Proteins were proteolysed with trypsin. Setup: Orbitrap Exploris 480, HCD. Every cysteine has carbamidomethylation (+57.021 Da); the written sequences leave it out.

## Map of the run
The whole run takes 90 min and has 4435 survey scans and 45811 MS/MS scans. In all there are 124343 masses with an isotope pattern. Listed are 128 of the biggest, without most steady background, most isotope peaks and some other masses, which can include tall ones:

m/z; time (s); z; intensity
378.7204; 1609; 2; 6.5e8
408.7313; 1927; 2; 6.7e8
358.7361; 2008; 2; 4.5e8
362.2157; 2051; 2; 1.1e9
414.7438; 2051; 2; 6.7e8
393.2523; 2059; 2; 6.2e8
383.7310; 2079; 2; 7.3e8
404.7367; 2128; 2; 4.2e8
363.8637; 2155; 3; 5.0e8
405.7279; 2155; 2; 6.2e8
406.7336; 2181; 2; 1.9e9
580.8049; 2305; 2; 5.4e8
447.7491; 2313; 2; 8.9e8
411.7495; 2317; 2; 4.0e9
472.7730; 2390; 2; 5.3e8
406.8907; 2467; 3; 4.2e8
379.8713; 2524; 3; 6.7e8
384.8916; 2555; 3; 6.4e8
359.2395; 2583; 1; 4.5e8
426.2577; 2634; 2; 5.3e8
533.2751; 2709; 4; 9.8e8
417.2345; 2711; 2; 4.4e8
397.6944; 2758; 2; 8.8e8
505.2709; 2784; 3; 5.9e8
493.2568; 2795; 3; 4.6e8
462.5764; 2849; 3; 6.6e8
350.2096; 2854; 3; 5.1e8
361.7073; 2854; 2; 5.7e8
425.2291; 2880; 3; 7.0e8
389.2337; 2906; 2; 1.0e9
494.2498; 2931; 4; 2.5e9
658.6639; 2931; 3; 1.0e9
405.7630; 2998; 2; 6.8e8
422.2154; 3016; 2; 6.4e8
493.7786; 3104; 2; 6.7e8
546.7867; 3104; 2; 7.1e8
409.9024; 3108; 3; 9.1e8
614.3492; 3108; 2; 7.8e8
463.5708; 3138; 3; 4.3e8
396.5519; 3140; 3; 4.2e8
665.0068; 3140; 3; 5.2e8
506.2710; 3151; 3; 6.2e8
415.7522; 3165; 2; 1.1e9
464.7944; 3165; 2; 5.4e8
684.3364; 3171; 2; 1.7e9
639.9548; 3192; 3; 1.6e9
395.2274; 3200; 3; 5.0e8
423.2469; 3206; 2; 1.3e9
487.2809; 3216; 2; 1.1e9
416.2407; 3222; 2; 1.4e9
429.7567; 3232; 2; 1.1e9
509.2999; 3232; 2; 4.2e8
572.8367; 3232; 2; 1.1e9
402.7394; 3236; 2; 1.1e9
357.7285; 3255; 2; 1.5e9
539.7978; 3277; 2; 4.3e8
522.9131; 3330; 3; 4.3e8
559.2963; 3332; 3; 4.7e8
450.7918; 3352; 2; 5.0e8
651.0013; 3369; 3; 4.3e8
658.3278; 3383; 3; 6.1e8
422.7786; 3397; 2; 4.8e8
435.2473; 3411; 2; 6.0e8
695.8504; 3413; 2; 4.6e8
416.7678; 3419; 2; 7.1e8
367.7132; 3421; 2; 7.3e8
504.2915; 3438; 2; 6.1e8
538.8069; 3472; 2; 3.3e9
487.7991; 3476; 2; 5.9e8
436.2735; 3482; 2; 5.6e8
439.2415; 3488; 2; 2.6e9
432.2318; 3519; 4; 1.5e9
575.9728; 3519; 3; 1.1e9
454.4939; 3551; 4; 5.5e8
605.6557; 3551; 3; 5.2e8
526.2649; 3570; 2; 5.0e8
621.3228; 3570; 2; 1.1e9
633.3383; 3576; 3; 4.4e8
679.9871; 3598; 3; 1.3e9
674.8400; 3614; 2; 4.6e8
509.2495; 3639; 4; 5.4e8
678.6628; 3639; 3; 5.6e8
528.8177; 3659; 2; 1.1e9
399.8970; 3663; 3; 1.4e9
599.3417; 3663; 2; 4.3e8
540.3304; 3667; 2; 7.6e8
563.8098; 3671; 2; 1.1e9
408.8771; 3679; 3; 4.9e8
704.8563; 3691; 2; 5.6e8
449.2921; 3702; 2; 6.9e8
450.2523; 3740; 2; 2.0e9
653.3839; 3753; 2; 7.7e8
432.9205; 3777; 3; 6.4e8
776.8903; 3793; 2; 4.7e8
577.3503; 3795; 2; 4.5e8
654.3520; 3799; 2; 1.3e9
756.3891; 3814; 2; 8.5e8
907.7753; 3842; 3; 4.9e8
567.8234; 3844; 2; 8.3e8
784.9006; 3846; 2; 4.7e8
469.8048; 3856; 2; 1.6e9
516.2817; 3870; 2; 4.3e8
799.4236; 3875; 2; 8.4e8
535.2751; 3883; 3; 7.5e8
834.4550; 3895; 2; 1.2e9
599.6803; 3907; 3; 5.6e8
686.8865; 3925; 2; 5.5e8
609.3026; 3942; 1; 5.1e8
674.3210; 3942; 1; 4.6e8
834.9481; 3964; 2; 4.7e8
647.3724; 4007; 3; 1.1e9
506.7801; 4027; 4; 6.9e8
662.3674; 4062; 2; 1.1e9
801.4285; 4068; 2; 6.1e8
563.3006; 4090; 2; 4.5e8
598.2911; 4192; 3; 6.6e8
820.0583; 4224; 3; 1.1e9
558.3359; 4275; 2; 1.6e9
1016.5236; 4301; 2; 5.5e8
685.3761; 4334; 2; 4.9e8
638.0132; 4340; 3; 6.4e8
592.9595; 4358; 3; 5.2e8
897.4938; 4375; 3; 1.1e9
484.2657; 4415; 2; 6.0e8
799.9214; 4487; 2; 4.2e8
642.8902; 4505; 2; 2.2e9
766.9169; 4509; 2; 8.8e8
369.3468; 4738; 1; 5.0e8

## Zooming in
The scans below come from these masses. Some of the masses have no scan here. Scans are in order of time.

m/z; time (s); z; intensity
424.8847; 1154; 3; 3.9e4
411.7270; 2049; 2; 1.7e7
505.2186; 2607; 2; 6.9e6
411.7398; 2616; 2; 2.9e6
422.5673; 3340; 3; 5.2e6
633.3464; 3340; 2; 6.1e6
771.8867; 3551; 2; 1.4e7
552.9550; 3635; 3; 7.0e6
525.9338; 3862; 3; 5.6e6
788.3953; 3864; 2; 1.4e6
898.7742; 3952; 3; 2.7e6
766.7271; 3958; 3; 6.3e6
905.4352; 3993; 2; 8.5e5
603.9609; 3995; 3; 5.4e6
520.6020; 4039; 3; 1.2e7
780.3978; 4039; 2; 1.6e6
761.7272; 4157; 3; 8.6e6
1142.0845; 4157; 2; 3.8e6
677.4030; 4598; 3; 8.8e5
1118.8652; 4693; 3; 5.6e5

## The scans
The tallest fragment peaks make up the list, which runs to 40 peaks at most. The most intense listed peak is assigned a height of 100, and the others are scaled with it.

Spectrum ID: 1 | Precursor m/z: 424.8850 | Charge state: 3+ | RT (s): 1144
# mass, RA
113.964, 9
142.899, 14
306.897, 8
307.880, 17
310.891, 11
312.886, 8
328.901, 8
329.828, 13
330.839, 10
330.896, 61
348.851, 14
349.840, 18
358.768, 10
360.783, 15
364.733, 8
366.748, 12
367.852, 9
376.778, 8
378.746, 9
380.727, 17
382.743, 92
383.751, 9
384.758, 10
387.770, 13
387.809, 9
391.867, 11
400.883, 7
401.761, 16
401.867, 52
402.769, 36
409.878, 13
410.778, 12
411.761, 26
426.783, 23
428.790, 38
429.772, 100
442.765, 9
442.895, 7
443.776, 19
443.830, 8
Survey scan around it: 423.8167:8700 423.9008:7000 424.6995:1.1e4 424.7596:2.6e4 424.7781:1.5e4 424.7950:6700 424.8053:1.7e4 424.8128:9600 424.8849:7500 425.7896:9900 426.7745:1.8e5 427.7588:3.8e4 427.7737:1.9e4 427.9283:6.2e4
Ions assigned: nothing assigned
Putative peptide: none found

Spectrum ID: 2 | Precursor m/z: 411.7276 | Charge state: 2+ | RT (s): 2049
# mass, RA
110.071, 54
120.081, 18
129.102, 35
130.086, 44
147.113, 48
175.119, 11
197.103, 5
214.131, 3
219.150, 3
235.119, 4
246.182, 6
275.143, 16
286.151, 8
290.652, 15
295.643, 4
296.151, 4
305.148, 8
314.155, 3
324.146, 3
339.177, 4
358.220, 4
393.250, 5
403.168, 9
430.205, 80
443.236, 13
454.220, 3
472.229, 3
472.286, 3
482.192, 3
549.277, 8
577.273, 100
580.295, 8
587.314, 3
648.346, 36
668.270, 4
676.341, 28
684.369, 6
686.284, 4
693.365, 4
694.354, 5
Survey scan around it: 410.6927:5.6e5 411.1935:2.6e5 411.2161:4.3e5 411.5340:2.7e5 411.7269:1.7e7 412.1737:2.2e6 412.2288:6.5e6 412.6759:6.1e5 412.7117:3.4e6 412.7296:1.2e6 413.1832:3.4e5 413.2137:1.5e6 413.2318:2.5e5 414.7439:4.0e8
Ions assigned: 147.113 [y1 +K]; 246.182 [y2 +V]; 393.250 [y3 +F]; 214.131 [b2 +GR]; 430.205 [b4 +TD]; 577.273 [b5 +F]; 676.341 [b6 +V]; 129.102 [y1-H2O]; 130.086 [y1-NH3]; 197.103 [b2-NH3]; 549.277 [a5]; 648.346 [a6]; 120.081 [immonium F]
Putative peptide: GRTDFVK [fairly high, 95%]

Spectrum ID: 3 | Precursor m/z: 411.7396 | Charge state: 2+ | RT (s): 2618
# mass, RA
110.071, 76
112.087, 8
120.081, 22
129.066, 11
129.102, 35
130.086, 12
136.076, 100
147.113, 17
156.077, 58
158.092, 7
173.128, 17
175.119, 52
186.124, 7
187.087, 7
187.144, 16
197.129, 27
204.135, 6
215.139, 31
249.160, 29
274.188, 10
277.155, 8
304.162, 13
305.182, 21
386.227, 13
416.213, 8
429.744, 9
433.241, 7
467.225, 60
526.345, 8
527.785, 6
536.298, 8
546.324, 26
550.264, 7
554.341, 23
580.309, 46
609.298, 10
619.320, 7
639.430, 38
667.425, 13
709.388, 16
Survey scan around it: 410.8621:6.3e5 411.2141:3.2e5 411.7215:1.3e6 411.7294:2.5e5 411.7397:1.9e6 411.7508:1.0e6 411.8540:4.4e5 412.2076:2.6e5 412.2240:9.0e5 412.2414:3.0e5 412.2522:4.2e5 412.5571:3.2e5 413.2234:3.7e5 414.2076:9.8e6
Ions assigned: 147.113 [y1 +K]; 204.135 [y2 +G]; 305.182 [y3 +T]; 433.241 [y4 +Q]; 546.324 [y5 +I]; 709.388 [y6 +Y]; 277.155 [b2 +LY]; 129.102 [y1-H2O]; 130.086 [y1-NH3]; 186.124 [y2-H2O]; 416.213 [y4-NH3]; 249.160 [a2]; 136.076 [immonium Y]
Putative peptide: LYIQTGK [high, 99%]

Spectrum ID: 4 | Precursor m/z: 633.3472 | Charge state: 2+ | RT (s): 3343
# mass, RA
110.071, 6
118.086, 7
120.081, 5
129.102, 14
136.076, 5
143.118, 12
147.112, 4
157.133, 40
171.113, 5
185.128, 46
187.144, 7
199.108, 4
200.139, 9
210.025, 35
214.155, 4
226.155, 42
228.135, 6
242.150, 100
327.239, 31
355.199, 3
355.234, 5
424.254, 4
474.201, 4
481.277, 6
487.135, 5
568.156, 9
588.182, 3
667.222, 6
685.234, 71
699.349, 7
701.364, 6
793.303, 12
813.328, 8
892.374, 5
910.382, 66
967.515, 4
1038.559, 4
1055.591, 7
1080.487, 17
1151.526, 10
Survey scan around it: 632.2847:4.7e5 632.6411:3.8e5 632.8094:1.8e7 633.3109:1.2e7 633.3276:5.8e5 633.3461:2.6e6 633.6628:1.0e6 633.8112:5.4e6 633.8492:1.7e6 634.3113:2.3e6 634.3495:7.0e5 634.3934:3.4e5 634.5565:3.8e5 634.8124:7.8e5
Ions assigned: nothing assigned
Putative peptide: none found

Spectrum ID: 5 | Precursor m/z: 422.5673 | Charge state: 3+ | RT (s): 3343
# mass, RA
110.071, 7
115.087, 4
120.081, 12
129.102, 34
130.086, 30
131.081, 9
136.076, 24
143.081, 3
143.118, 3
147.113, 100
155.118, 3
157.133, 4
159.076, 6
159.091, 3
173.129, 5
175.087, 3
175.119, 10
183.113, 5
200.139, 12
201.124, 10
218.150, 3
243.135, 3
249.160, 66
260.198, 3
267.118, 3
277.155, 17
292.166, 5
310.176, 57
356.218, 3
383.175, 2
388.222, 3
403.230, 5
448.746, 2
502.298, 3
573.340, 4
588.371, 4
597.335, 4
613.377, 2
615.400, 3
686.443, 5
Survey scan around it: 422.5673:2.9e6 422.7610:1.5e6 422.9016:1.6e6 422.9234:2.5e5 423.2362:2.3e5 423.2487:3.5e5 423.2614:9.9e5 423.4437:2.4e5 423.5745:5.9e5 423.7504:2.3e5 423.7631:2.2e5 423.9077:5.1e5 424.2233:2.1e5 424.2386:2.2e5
Ions assigned: 147.113 [y1 +K]; 260.198 [y2 +I]; 597.335 [y5 +HEA]; 448.746 [y8 2+ +DAL]; 129.102 [y1-H2O]; 130.086 [y1-NH3]; 200.139 [a2]; 110.071 [immonium H]
Putative peptide: NLAADALHEAIK [low, 60%]

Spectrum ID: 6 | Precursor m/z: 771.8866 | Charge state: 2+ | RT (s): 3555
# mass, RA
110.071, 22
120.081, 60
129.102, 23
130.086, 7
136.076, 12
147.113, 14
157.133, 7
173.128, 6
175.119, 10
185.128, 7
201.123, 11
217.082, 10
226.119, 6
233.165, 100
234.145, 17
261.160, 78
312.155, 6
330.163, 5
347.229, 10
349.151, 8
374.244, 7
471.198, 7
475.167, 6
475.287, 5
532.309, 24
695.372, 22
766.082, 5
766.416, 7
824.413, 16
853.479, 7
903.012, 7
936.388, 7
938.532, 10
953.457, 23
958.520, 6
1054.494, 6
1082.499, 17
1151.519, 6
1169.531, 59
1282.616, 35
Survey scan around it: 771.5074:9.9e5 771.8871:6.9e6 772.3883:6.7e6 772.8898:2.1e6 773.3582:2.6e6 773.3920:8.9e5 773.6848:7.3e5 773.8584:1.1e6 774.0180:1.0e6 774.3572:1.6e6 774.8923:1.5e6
Ions assigned: 147.113 [y1 +K]; 234.145 [y2 +S]; 347.229 [y3 +I]; 475.287 [y4 +Q]; 532.309 [y5 +G]; 695.372 [y6 +Y]; 824.413 [y7 +E]; 953.457 [y8 +E]; 1082.499 [y9 +E]; 1169.531 [y10 +S]; 1282.616 [y11 +L]; 261.160 [b2 +LF]; 374.244 [b3 +L]; 129.102 [y1-H2O]; 130.086 [y1-NH3]; 1151.519 [y10-H2O]; 233.165 [a2]; 173.128 [internal LS-CO]; 201.123 [internal LS]; 217.082 [internal SE]; 349.151 [internal YGQ]; 475.167 [internal SEEE]; 120.081 [immonium F]; 136.076 [immonium Y]
Putative peptide: LFLSEEEYGQISK [high, 99%]

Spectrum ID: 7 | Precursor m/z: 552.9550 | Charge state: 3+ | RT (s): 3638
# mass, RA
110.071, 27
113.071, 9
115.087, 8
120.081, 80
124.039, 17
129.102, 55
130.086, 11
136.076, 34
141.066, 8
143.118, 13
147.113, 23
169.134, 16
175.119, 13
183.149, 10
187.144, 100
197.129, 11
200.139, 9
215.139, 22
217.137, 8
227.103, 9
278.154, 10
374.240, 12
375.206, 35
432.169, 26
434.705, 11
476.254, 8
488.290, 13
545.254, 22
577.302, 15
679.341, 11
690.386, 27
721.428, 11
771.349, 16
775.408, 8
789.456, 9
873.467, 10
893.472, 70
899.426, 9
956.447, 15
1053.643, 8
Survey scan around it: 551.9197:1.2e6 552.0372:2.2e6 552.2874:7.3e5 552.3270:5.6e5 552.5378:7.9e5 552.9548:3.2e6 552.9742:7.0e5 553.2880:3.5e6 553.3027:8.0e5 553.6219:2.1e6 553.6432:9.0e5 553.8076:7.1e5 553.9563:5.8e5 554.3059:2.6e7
Ions assigned: nothing assigned
Putative peptide: no peptide assigned

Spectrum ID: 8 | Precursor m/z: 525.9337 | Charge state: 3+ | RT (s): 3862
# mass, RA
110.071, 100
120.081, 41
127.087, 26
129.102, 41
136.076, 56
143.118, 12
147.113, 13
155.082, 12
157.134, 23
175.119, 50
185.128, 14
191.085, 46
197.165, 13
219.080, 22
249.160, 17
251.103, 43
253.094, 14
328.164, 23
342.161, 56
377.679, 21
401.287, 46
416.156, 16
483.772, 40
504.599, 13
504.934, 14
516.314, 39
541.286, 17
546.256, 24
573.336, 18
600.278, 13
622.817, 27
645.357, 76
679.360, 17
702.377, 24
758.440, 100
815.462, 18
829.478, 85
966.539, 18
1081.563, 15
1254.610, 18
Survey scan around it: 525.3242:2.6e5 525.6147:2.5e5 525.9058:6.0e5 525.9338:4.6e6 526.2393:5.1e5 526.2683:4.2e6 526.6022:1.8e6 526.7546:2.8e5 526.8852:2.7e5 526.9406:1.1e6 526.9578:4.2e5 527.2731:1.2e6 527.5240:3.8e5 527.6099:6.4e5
Ions assigned: 175.119 [y1 +R]; 401.287 [y3 +IL]; 516.314 [y4 +D]; 645.357 [y5 +E]; 758.440 [y6 +L]; 829.478 [y7 +A]; 966.539 [y8 +H]; 483.772 [y8 2+]; 1081.563 [y9 +D]; 541.286 [y9 2+]; 622.817 [y10 2+ +Y]; 679.360 [y11 2+ +L]; 219.080 [b2 +M(ox)A]; 155.082 [b2-CH4SO]; 546.256 [b5-CH4SO]; 191.085 [a2]; 504.599 [prec-CH4SO 3+]; 157.134 [internal AL-CO]; 185.128 [internal AL]; 253.094 [internal DH]; 416.156 [internal YDH]; 110.071 [immonium H]; 136.076 [immonium Y]; 504.934 [prec-CH4SO 3+ iso1]
Putative peptide: M(ox)ALYDHALEDILR [high, 99%]

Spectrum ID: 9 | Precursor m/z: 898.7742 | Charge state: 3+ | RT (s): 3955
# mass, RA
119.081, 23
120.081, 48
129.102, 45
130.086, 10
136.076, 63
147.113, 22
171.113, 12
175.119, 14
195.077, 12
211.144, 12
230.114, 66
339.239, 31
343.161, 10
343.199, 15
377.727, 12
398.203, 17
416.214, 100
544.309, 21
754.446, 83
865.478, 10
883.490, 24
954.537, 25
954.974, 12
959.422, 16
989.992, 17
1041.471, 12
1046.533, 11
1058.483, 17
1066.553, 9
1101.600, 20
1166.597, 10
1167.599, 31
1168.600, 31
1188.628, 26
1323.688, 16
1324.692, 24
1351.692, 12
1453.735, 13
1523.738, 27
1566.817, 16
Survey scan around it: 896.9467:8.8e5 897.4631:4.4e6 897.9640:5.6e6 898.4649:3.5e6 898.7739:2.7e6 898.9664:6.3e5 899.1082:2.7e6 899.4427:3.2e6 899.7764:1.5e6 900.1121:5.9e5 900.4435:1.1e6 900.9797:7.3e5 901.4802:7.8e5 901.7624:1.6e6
Ions assigned: 147.113 [y1 +K]; 416.214 [y4 +PGD]; 544.309 [y5 +K]; 754.446 [y7 +PL]; 377.727 [y7 2+]; 883.490 [y8 +E]; 1101.600 [y10 +FA]; 1188.628 [y11 +S]; 1351.692 [y12 +Y]; 1523.738 [y14 +GD]; 989.992 [y19 2+]; 1046.533 [y20 2+ +L]; 171.113 [b2 +LG]; 959.422 [b10]; 129.102 [y1-H2O]; 130.086 [y1-NH3]; 398.203 [y4-H2O]; 865.478 [y8-H2O]; 1041.471 [b11-NH3]; 211.144 [internal PL]; 339.239 [internal PLK]; 343.161 [internal AGDV]; 120.081 [immonium F]; 136.076 [immonium Y]
Putative peptide: LGGNTCLAGDVIGDYSFAEPLKPGDK [high, 99%]

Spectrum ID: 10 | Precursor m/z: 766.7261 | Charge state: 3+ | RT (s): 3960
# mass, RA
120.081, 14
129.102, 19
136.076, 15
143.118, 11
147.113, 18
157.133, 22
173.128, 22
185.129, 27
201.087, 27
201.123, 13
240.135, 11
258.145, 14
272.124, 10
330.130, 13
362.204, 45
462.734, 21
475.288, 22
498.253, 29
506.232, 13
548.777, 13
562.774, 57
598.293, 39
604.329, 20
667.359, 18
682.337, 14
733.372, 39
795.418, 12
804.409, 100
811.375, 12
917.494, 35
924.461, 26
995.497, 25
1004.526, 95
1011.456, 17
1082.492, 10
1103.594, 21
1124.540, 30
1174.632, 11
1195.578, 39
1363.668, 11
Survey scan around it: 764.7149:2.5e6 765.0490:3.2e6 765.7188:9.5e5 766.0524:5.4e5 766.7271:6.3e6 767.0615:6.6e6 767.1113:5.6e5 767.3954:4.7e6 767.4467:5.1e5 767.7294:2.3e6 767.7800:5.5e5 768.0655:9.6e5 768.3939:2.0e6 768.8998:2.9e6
Ions assigned: 147.113 [y1 +K]; 362.204 [y3 +SQ]; 475.288 [y4 +L]; 604.329 [y5 +E]; 733.372 [y6 +E]; 804.409 [y7 +A]; 917.494 [y8 +I]; 1004.526 [y9 +S]; 1103.594 [y10 +V]; 1174.632 [y11 +A]; 185.129 [b2 +IA]; 667.359 [b6]; 795.418 [b8 +GA]; 924.461 [b9 +E]; 462.734 [b9 2+]; 995.497 [b10 +A]; 498.253 [b10 2+]; 1124.540 [b11 +E]; 562.774 [b11 2+]; 1195.578 [b12 +A]; 598.293 [b12 2+]; 129.102 [y1-H2O]; 258.145 [y2-NH3]; 1363.668 [b14-H2O]; 682.337 [b14-H2O 2+]; 157.133 [a2]; 173.128 [internal SI-CO]; 201.087 [internal AE]; 201.123 [internal SI]; 272.124 [internal AEA]; 330.130 [internal EAE]
Putative peptide: IAVM(ox)HVGAEAEAVSIAEELSQK [high, 99%]

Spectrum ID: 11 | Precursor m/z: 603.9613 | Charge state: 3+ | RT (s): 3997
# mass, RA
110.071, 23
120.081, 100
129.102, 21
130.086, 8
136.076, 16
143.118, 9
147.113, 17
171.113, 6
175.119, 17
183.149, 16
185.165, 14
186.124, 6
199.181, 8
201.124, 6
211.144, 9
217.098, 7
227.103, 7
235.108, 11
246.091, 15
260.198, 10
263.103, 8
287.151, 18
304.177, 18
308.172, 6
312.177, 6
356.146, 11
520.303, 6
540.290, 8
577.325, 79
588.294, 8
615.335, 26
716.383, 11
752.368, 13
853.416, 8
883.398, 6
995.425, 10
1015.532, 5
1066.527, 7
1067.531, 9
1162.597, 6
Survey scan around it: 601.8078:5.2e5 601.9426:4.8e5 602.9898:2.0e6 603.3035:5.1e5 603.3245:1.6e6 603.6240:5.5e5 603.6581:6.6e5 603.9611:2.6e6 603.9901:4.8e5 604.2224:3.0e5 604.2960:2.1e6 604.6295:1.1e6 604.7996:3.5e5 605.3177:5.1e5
Ions assigned: 147.113 [y1 +K]; 260.198 [y2 +L]; 615.335 [y5 +PEE]; 308.172 [y5 2+]; 716.383 [y6 +T]; 1015.532 [y9 +EAV]; 1162.597 [y10 +F]; 263.103 [b2 +FD]; 995.425 [b8]; 129.102 [y1-H2O]; 130.086 [y1-NH3]; 235.108 [a2]; 143.118 [internal AV-CO]; 171.113 [internal AV]; 201.124 [internal VT]; 227.103 [internal PE]; 356.146 [internal PEE]; 110.071 [immonium H]; 120.081 [immonium F]
Putative peptide: FDFTHFEAVTPEELK [high, 99%]

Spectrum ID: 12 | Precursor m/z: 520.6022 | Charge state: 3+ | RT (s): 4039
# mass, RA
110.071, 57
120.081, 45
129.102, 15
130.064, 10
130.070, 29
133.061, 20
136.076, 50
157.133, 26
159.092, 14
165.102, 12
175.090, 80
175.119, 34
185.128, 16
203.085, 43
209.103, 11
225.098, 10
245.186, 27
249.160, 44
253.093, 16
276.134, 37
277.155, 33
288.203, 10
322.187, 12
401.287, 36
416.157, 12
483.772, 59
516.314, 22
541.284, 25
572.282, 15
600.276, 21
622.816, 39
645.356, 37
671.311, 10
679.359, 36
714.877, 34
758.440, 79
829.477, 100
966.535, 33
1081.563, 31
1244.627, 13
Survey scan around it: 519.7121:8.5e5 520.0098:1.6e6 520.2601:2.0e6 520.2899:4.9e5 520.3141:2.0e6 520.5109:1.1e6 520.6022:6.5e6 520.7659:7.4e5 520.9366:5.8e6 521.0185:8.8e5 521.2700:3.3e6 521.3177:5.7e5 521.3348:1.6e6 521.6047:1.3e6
Compared with scan 8, this peptide measures about 15.99 Da lighter. Recurring here: that scan's y6, y7, y8, y8 2+, y9, y9 2+, y10 2+ and y11 2+. Shifted by that mass: scan 8's b2 to 203.085.
Ions assigned: 175.119 [y1 +R]; 288.203 [y2 +L]; 401.287 [y3 +I]; 516.314 [y4 +D]; 645.356 [y5 +E]; 758.440 [y6 +L]; 829.477 [y7 +A]; 966.535 [y8 +H]; 483.772 [y8 2+]; 1081.563 [y9 +D]; 541.284 [y9 2+]; 1244.627 [y10 +Y]; 622.816 [y10 2+]; 679.359 [y11 2+ +L]; 714.877 [y12 2+ +A]; 203.085 [b2 +MA]; 175.090 [a2]; 157.133 [internal AL-CO]; 185.128 [internal AL]; 209.103 [internal HA]; 225.098 [internal DH-CO]; 249.160 [internal LY-CO]; 253.093 [internal DH]; 277.155 [internal LY]; 322.187 [internal HAL]; 416.157 [internal YDH]; 110.071 [immonium H]; 136.076 [immonium Y]
Putative peptide: MALYDHALEDILR [high, 99%]

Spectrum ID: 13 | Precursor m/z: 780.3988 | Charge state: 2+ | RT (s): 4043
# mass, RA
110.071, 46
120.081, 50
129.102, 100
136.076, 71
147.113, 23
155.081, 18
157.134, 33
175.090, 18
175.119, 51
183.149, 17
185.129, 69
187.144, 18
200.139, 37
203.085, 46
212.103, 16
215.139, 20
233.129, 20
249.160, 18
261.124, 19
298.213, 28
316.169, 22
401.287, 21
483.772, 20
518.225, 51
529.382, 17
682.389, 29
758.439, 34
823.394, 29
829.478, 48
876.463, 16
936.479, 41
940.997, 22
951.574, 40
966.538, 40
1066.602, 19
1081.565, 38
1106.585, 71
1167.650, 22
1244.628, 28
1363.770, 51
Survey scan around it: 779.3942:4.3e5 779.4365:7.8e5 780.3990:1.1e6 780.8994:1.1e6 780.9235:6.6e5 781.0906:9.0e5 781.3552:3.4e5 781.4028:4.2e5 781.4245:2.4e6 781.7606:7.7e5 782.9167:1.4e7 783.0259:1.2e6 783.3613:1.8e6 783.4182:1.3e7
Same neutral mass as scan 12, at another charge and at about the same time. Recurring here: that scan's y1, y3, y6, y7, y8, y8 2+, y9 and y10.
Ions assigned: 175.119 [y1 +R]; 401.287 [y3 +IL]; 758.439 [y6 +LED]; 829.478 [y7 +A]; 966.538 [y8 +H]; 483.772 [y8 2+]; 1081.565 [y9 +D]; 1244.628 [y10 +Y]; 203.085 [b2 +MA]; 316.169 [b3 +L]; 175.090 [a2]; 110.071 [immonium H]; 136.076 [immonium Y]
Putative peptide: MALYDHALEDILR [high, 99%]

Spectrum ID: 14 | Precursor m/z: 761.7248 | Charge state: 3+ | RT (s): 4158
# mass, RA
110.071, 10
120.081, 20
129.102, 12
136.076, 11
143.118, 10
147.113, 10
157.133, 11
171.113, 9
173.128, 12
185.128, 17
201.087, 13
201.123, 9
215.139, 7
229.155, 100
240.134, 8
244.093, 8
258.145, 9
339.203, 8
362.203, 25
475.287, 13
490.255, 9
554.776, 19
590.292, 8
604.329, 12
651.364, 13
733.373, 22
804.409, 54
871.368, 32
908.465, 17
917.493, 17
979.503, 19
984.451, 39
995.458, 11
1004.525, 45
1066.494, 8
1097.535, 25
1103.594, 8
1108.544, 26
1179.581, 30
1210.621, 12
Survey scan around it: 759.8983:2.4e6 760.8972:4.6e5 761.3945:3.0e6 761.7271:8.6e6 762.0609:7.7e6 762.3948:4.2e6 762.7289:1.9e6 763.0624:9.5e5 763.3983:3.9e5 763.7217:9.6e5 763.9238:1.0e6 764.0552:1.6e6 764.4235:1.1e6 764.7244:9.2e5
Ions assigned: 147.113 [y1 +K]; 362.203 [y3 +SQ]; 475.287 [y4 +L]; 604.329 [y5 +E]; 733.373 [y6 +E]; 804.409 [y7 +A]; 917.493 [y8 +I]; 1004.525 [y9 +S]; 1103.594 [y10 +V]; 185.128 [b2 +IA]; 651.364 [b6]; 908.465 [b9 +GAE]; 979.503 [b10 +A]; 490.255 [b10 2+]; 1108.544 [b11 +E]; 554.776 [b11 2+]; 1179.581 [b12 +A]; 590.292 [b12 2+]; 129.102 [y1-H2O]; 258.145 [y2-NH3]; 157.133 [a2]; 143.118 [internal AV-CO]; 171.113 [internal AV]; 173.128 [internal SI-CO]; 201.087 [internal AE]; 201.123 [internal SI]; 110.071 [immonium H]
Putative peptide: IAVMHVGAEAEAVSIAEELSQK selected as M+1 [fairly high, 90%]

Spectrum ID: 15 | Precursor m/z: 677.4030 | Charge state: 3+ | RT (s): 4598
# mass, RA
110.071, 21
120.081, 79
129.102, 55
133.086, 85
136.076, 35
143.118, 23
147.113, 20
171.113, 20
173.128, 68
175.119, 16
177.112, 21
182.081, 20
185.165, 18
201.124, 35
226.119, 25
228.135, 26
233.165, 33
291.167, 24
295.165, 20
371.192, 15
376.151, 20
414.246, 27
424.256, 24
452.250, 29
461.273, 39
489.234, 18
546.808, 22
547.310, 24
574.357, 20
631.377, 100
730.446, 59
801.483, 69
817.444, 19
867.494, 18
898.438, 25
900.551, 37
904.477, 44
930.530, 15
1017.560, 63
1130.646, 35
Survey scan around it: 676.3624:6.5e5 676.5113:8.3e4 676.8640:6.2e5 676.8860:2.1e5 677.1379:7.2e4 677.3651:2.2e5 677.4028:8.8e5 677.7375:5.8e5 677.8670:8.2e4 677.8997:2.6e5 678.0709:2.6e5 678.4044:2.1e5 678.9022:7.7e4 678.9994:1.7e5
Ions assigned: 147.113 [y1 +K]; 291.167 [y3 +GS]; 574.357 [y6 +LGL]; 631.377 [y7 +G]; 730.446 [y8 +V]; 801.483 [y9 +A]; 900.551 [y10 +V]; 201.124 [b2 +SI]; 461.273 [b4 +FL]; 904.477 [b8]; 1017.560 [b9 +I]; 1130.646 [b10 +L]; 129.102 [y1-H2O]; 173.128 [a2]; 143.118 [internal VA-CO]; 171.113 [internal VA]; 228.135 [internal AVG]; 120.081 [immonium F]
Putative peptide: SIFLDKAEILVAVGLGLGSK [high, 99%]

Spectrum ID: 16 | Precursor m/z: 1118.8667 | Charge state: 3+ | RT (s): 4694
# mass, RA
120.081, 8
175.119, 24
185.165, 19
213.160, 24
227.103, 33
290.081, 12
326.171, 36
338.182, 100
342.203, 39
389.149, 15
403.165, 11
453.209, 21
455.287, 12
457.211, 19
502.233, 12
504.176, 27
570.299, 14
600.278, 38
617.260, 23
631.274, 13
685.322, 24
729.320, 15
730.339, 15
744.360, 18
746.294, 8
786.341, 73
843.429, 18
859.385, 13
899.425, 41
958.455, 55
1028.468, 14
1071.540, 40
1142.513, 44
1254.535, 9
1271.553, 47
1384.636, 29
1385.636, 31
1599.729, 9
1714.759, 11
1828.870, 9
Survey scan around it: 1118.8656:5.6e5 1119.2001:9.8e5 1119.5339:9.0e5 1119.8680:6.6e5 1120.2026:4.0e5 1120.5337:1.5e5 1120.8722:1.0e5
Ions assigned: 175.119 [y1 +R]; 338.182 [y2 +Y]; 453.209 [y3 +D]; 600.278 [y4 +F]; 729.320 [y5 +E]; 786.341 [y6 +G]; 899.425 [y7 +L]; 1028.468 [y8 +E]; 1142.513 [y9 +N]; 1271.553 [y10 +E]; 1384.636 [y11 +L]; 1599.729 [y13 +SQ]; 1714.759 [y14 +D]; 213.160 [b2 +VI]; 342.203 [b3 +E]; 455.287 [b4 +I]; 744.360 [b6 +CE]; 843.429 [b7 +V]; 958.455 [b8 +D]; 1071.540 [b9 +I]; 1254.535 [y10-NH3]; 185.165 [a2]; 227.103 [internal PE]; 290.081 [internal CE]; 326.171 [internal DIP]; 389.149 [internal CEV]; 403.165 [internal EIC]; 457.211 [internal PEVM]; 502.233 [internal ICEV]; 504.176 [internal CEVD]; 570.299 [internal PEVMI]; 685.322 [internal PEVMID]; 120.081 [immonium F]; 1385.636 [y11 iso1]
Putative peptide: VIEICEVDIPEVMIDSQLENELGEFDYR [high, 99%]

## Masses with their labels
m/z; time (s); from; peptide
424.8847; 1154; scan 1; unknown
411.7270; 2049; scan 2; GRTDFVK
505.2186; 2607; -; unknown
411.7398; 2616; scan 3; LYIQTGK
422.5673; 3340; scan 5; NLAADALHEAIK (uncertain)
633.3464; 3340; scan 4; unknown
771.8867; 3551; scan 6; LFLSEEEYGQISK
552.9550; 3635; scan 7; unknown
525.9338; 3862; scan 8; M(ox)ALYDHALEDILR
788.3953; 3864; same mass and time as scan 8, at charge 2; M(ox)ALYDHALEDILR
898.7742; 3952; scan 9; LGGNTCLAGDVIGDYSFAEPLKPGDK
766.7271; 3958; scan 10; IAVM(ox)HVGAEAEAVSIAEELSQK
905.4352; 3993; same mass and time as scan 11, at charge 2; FDFTHFEAVTPEELK
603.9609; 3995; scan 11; FDFTHFEAVTPEELK
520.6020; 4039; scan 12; MALYDHALEDILR
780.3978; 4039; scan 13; MALYDHALEDILR
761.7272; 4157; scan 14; IAVMHVGAEAEAVSIAEELSQK selected as M+1
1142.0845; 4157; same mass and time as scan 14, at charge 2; IAVMHVGAEAEAVSIAEELSQK selected as M+1
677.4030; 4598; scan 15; SIFLDKAEILVAVGLGLGSK
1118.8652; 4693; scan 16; VIEICEVDIPEVMIDSQLENELGEFDYR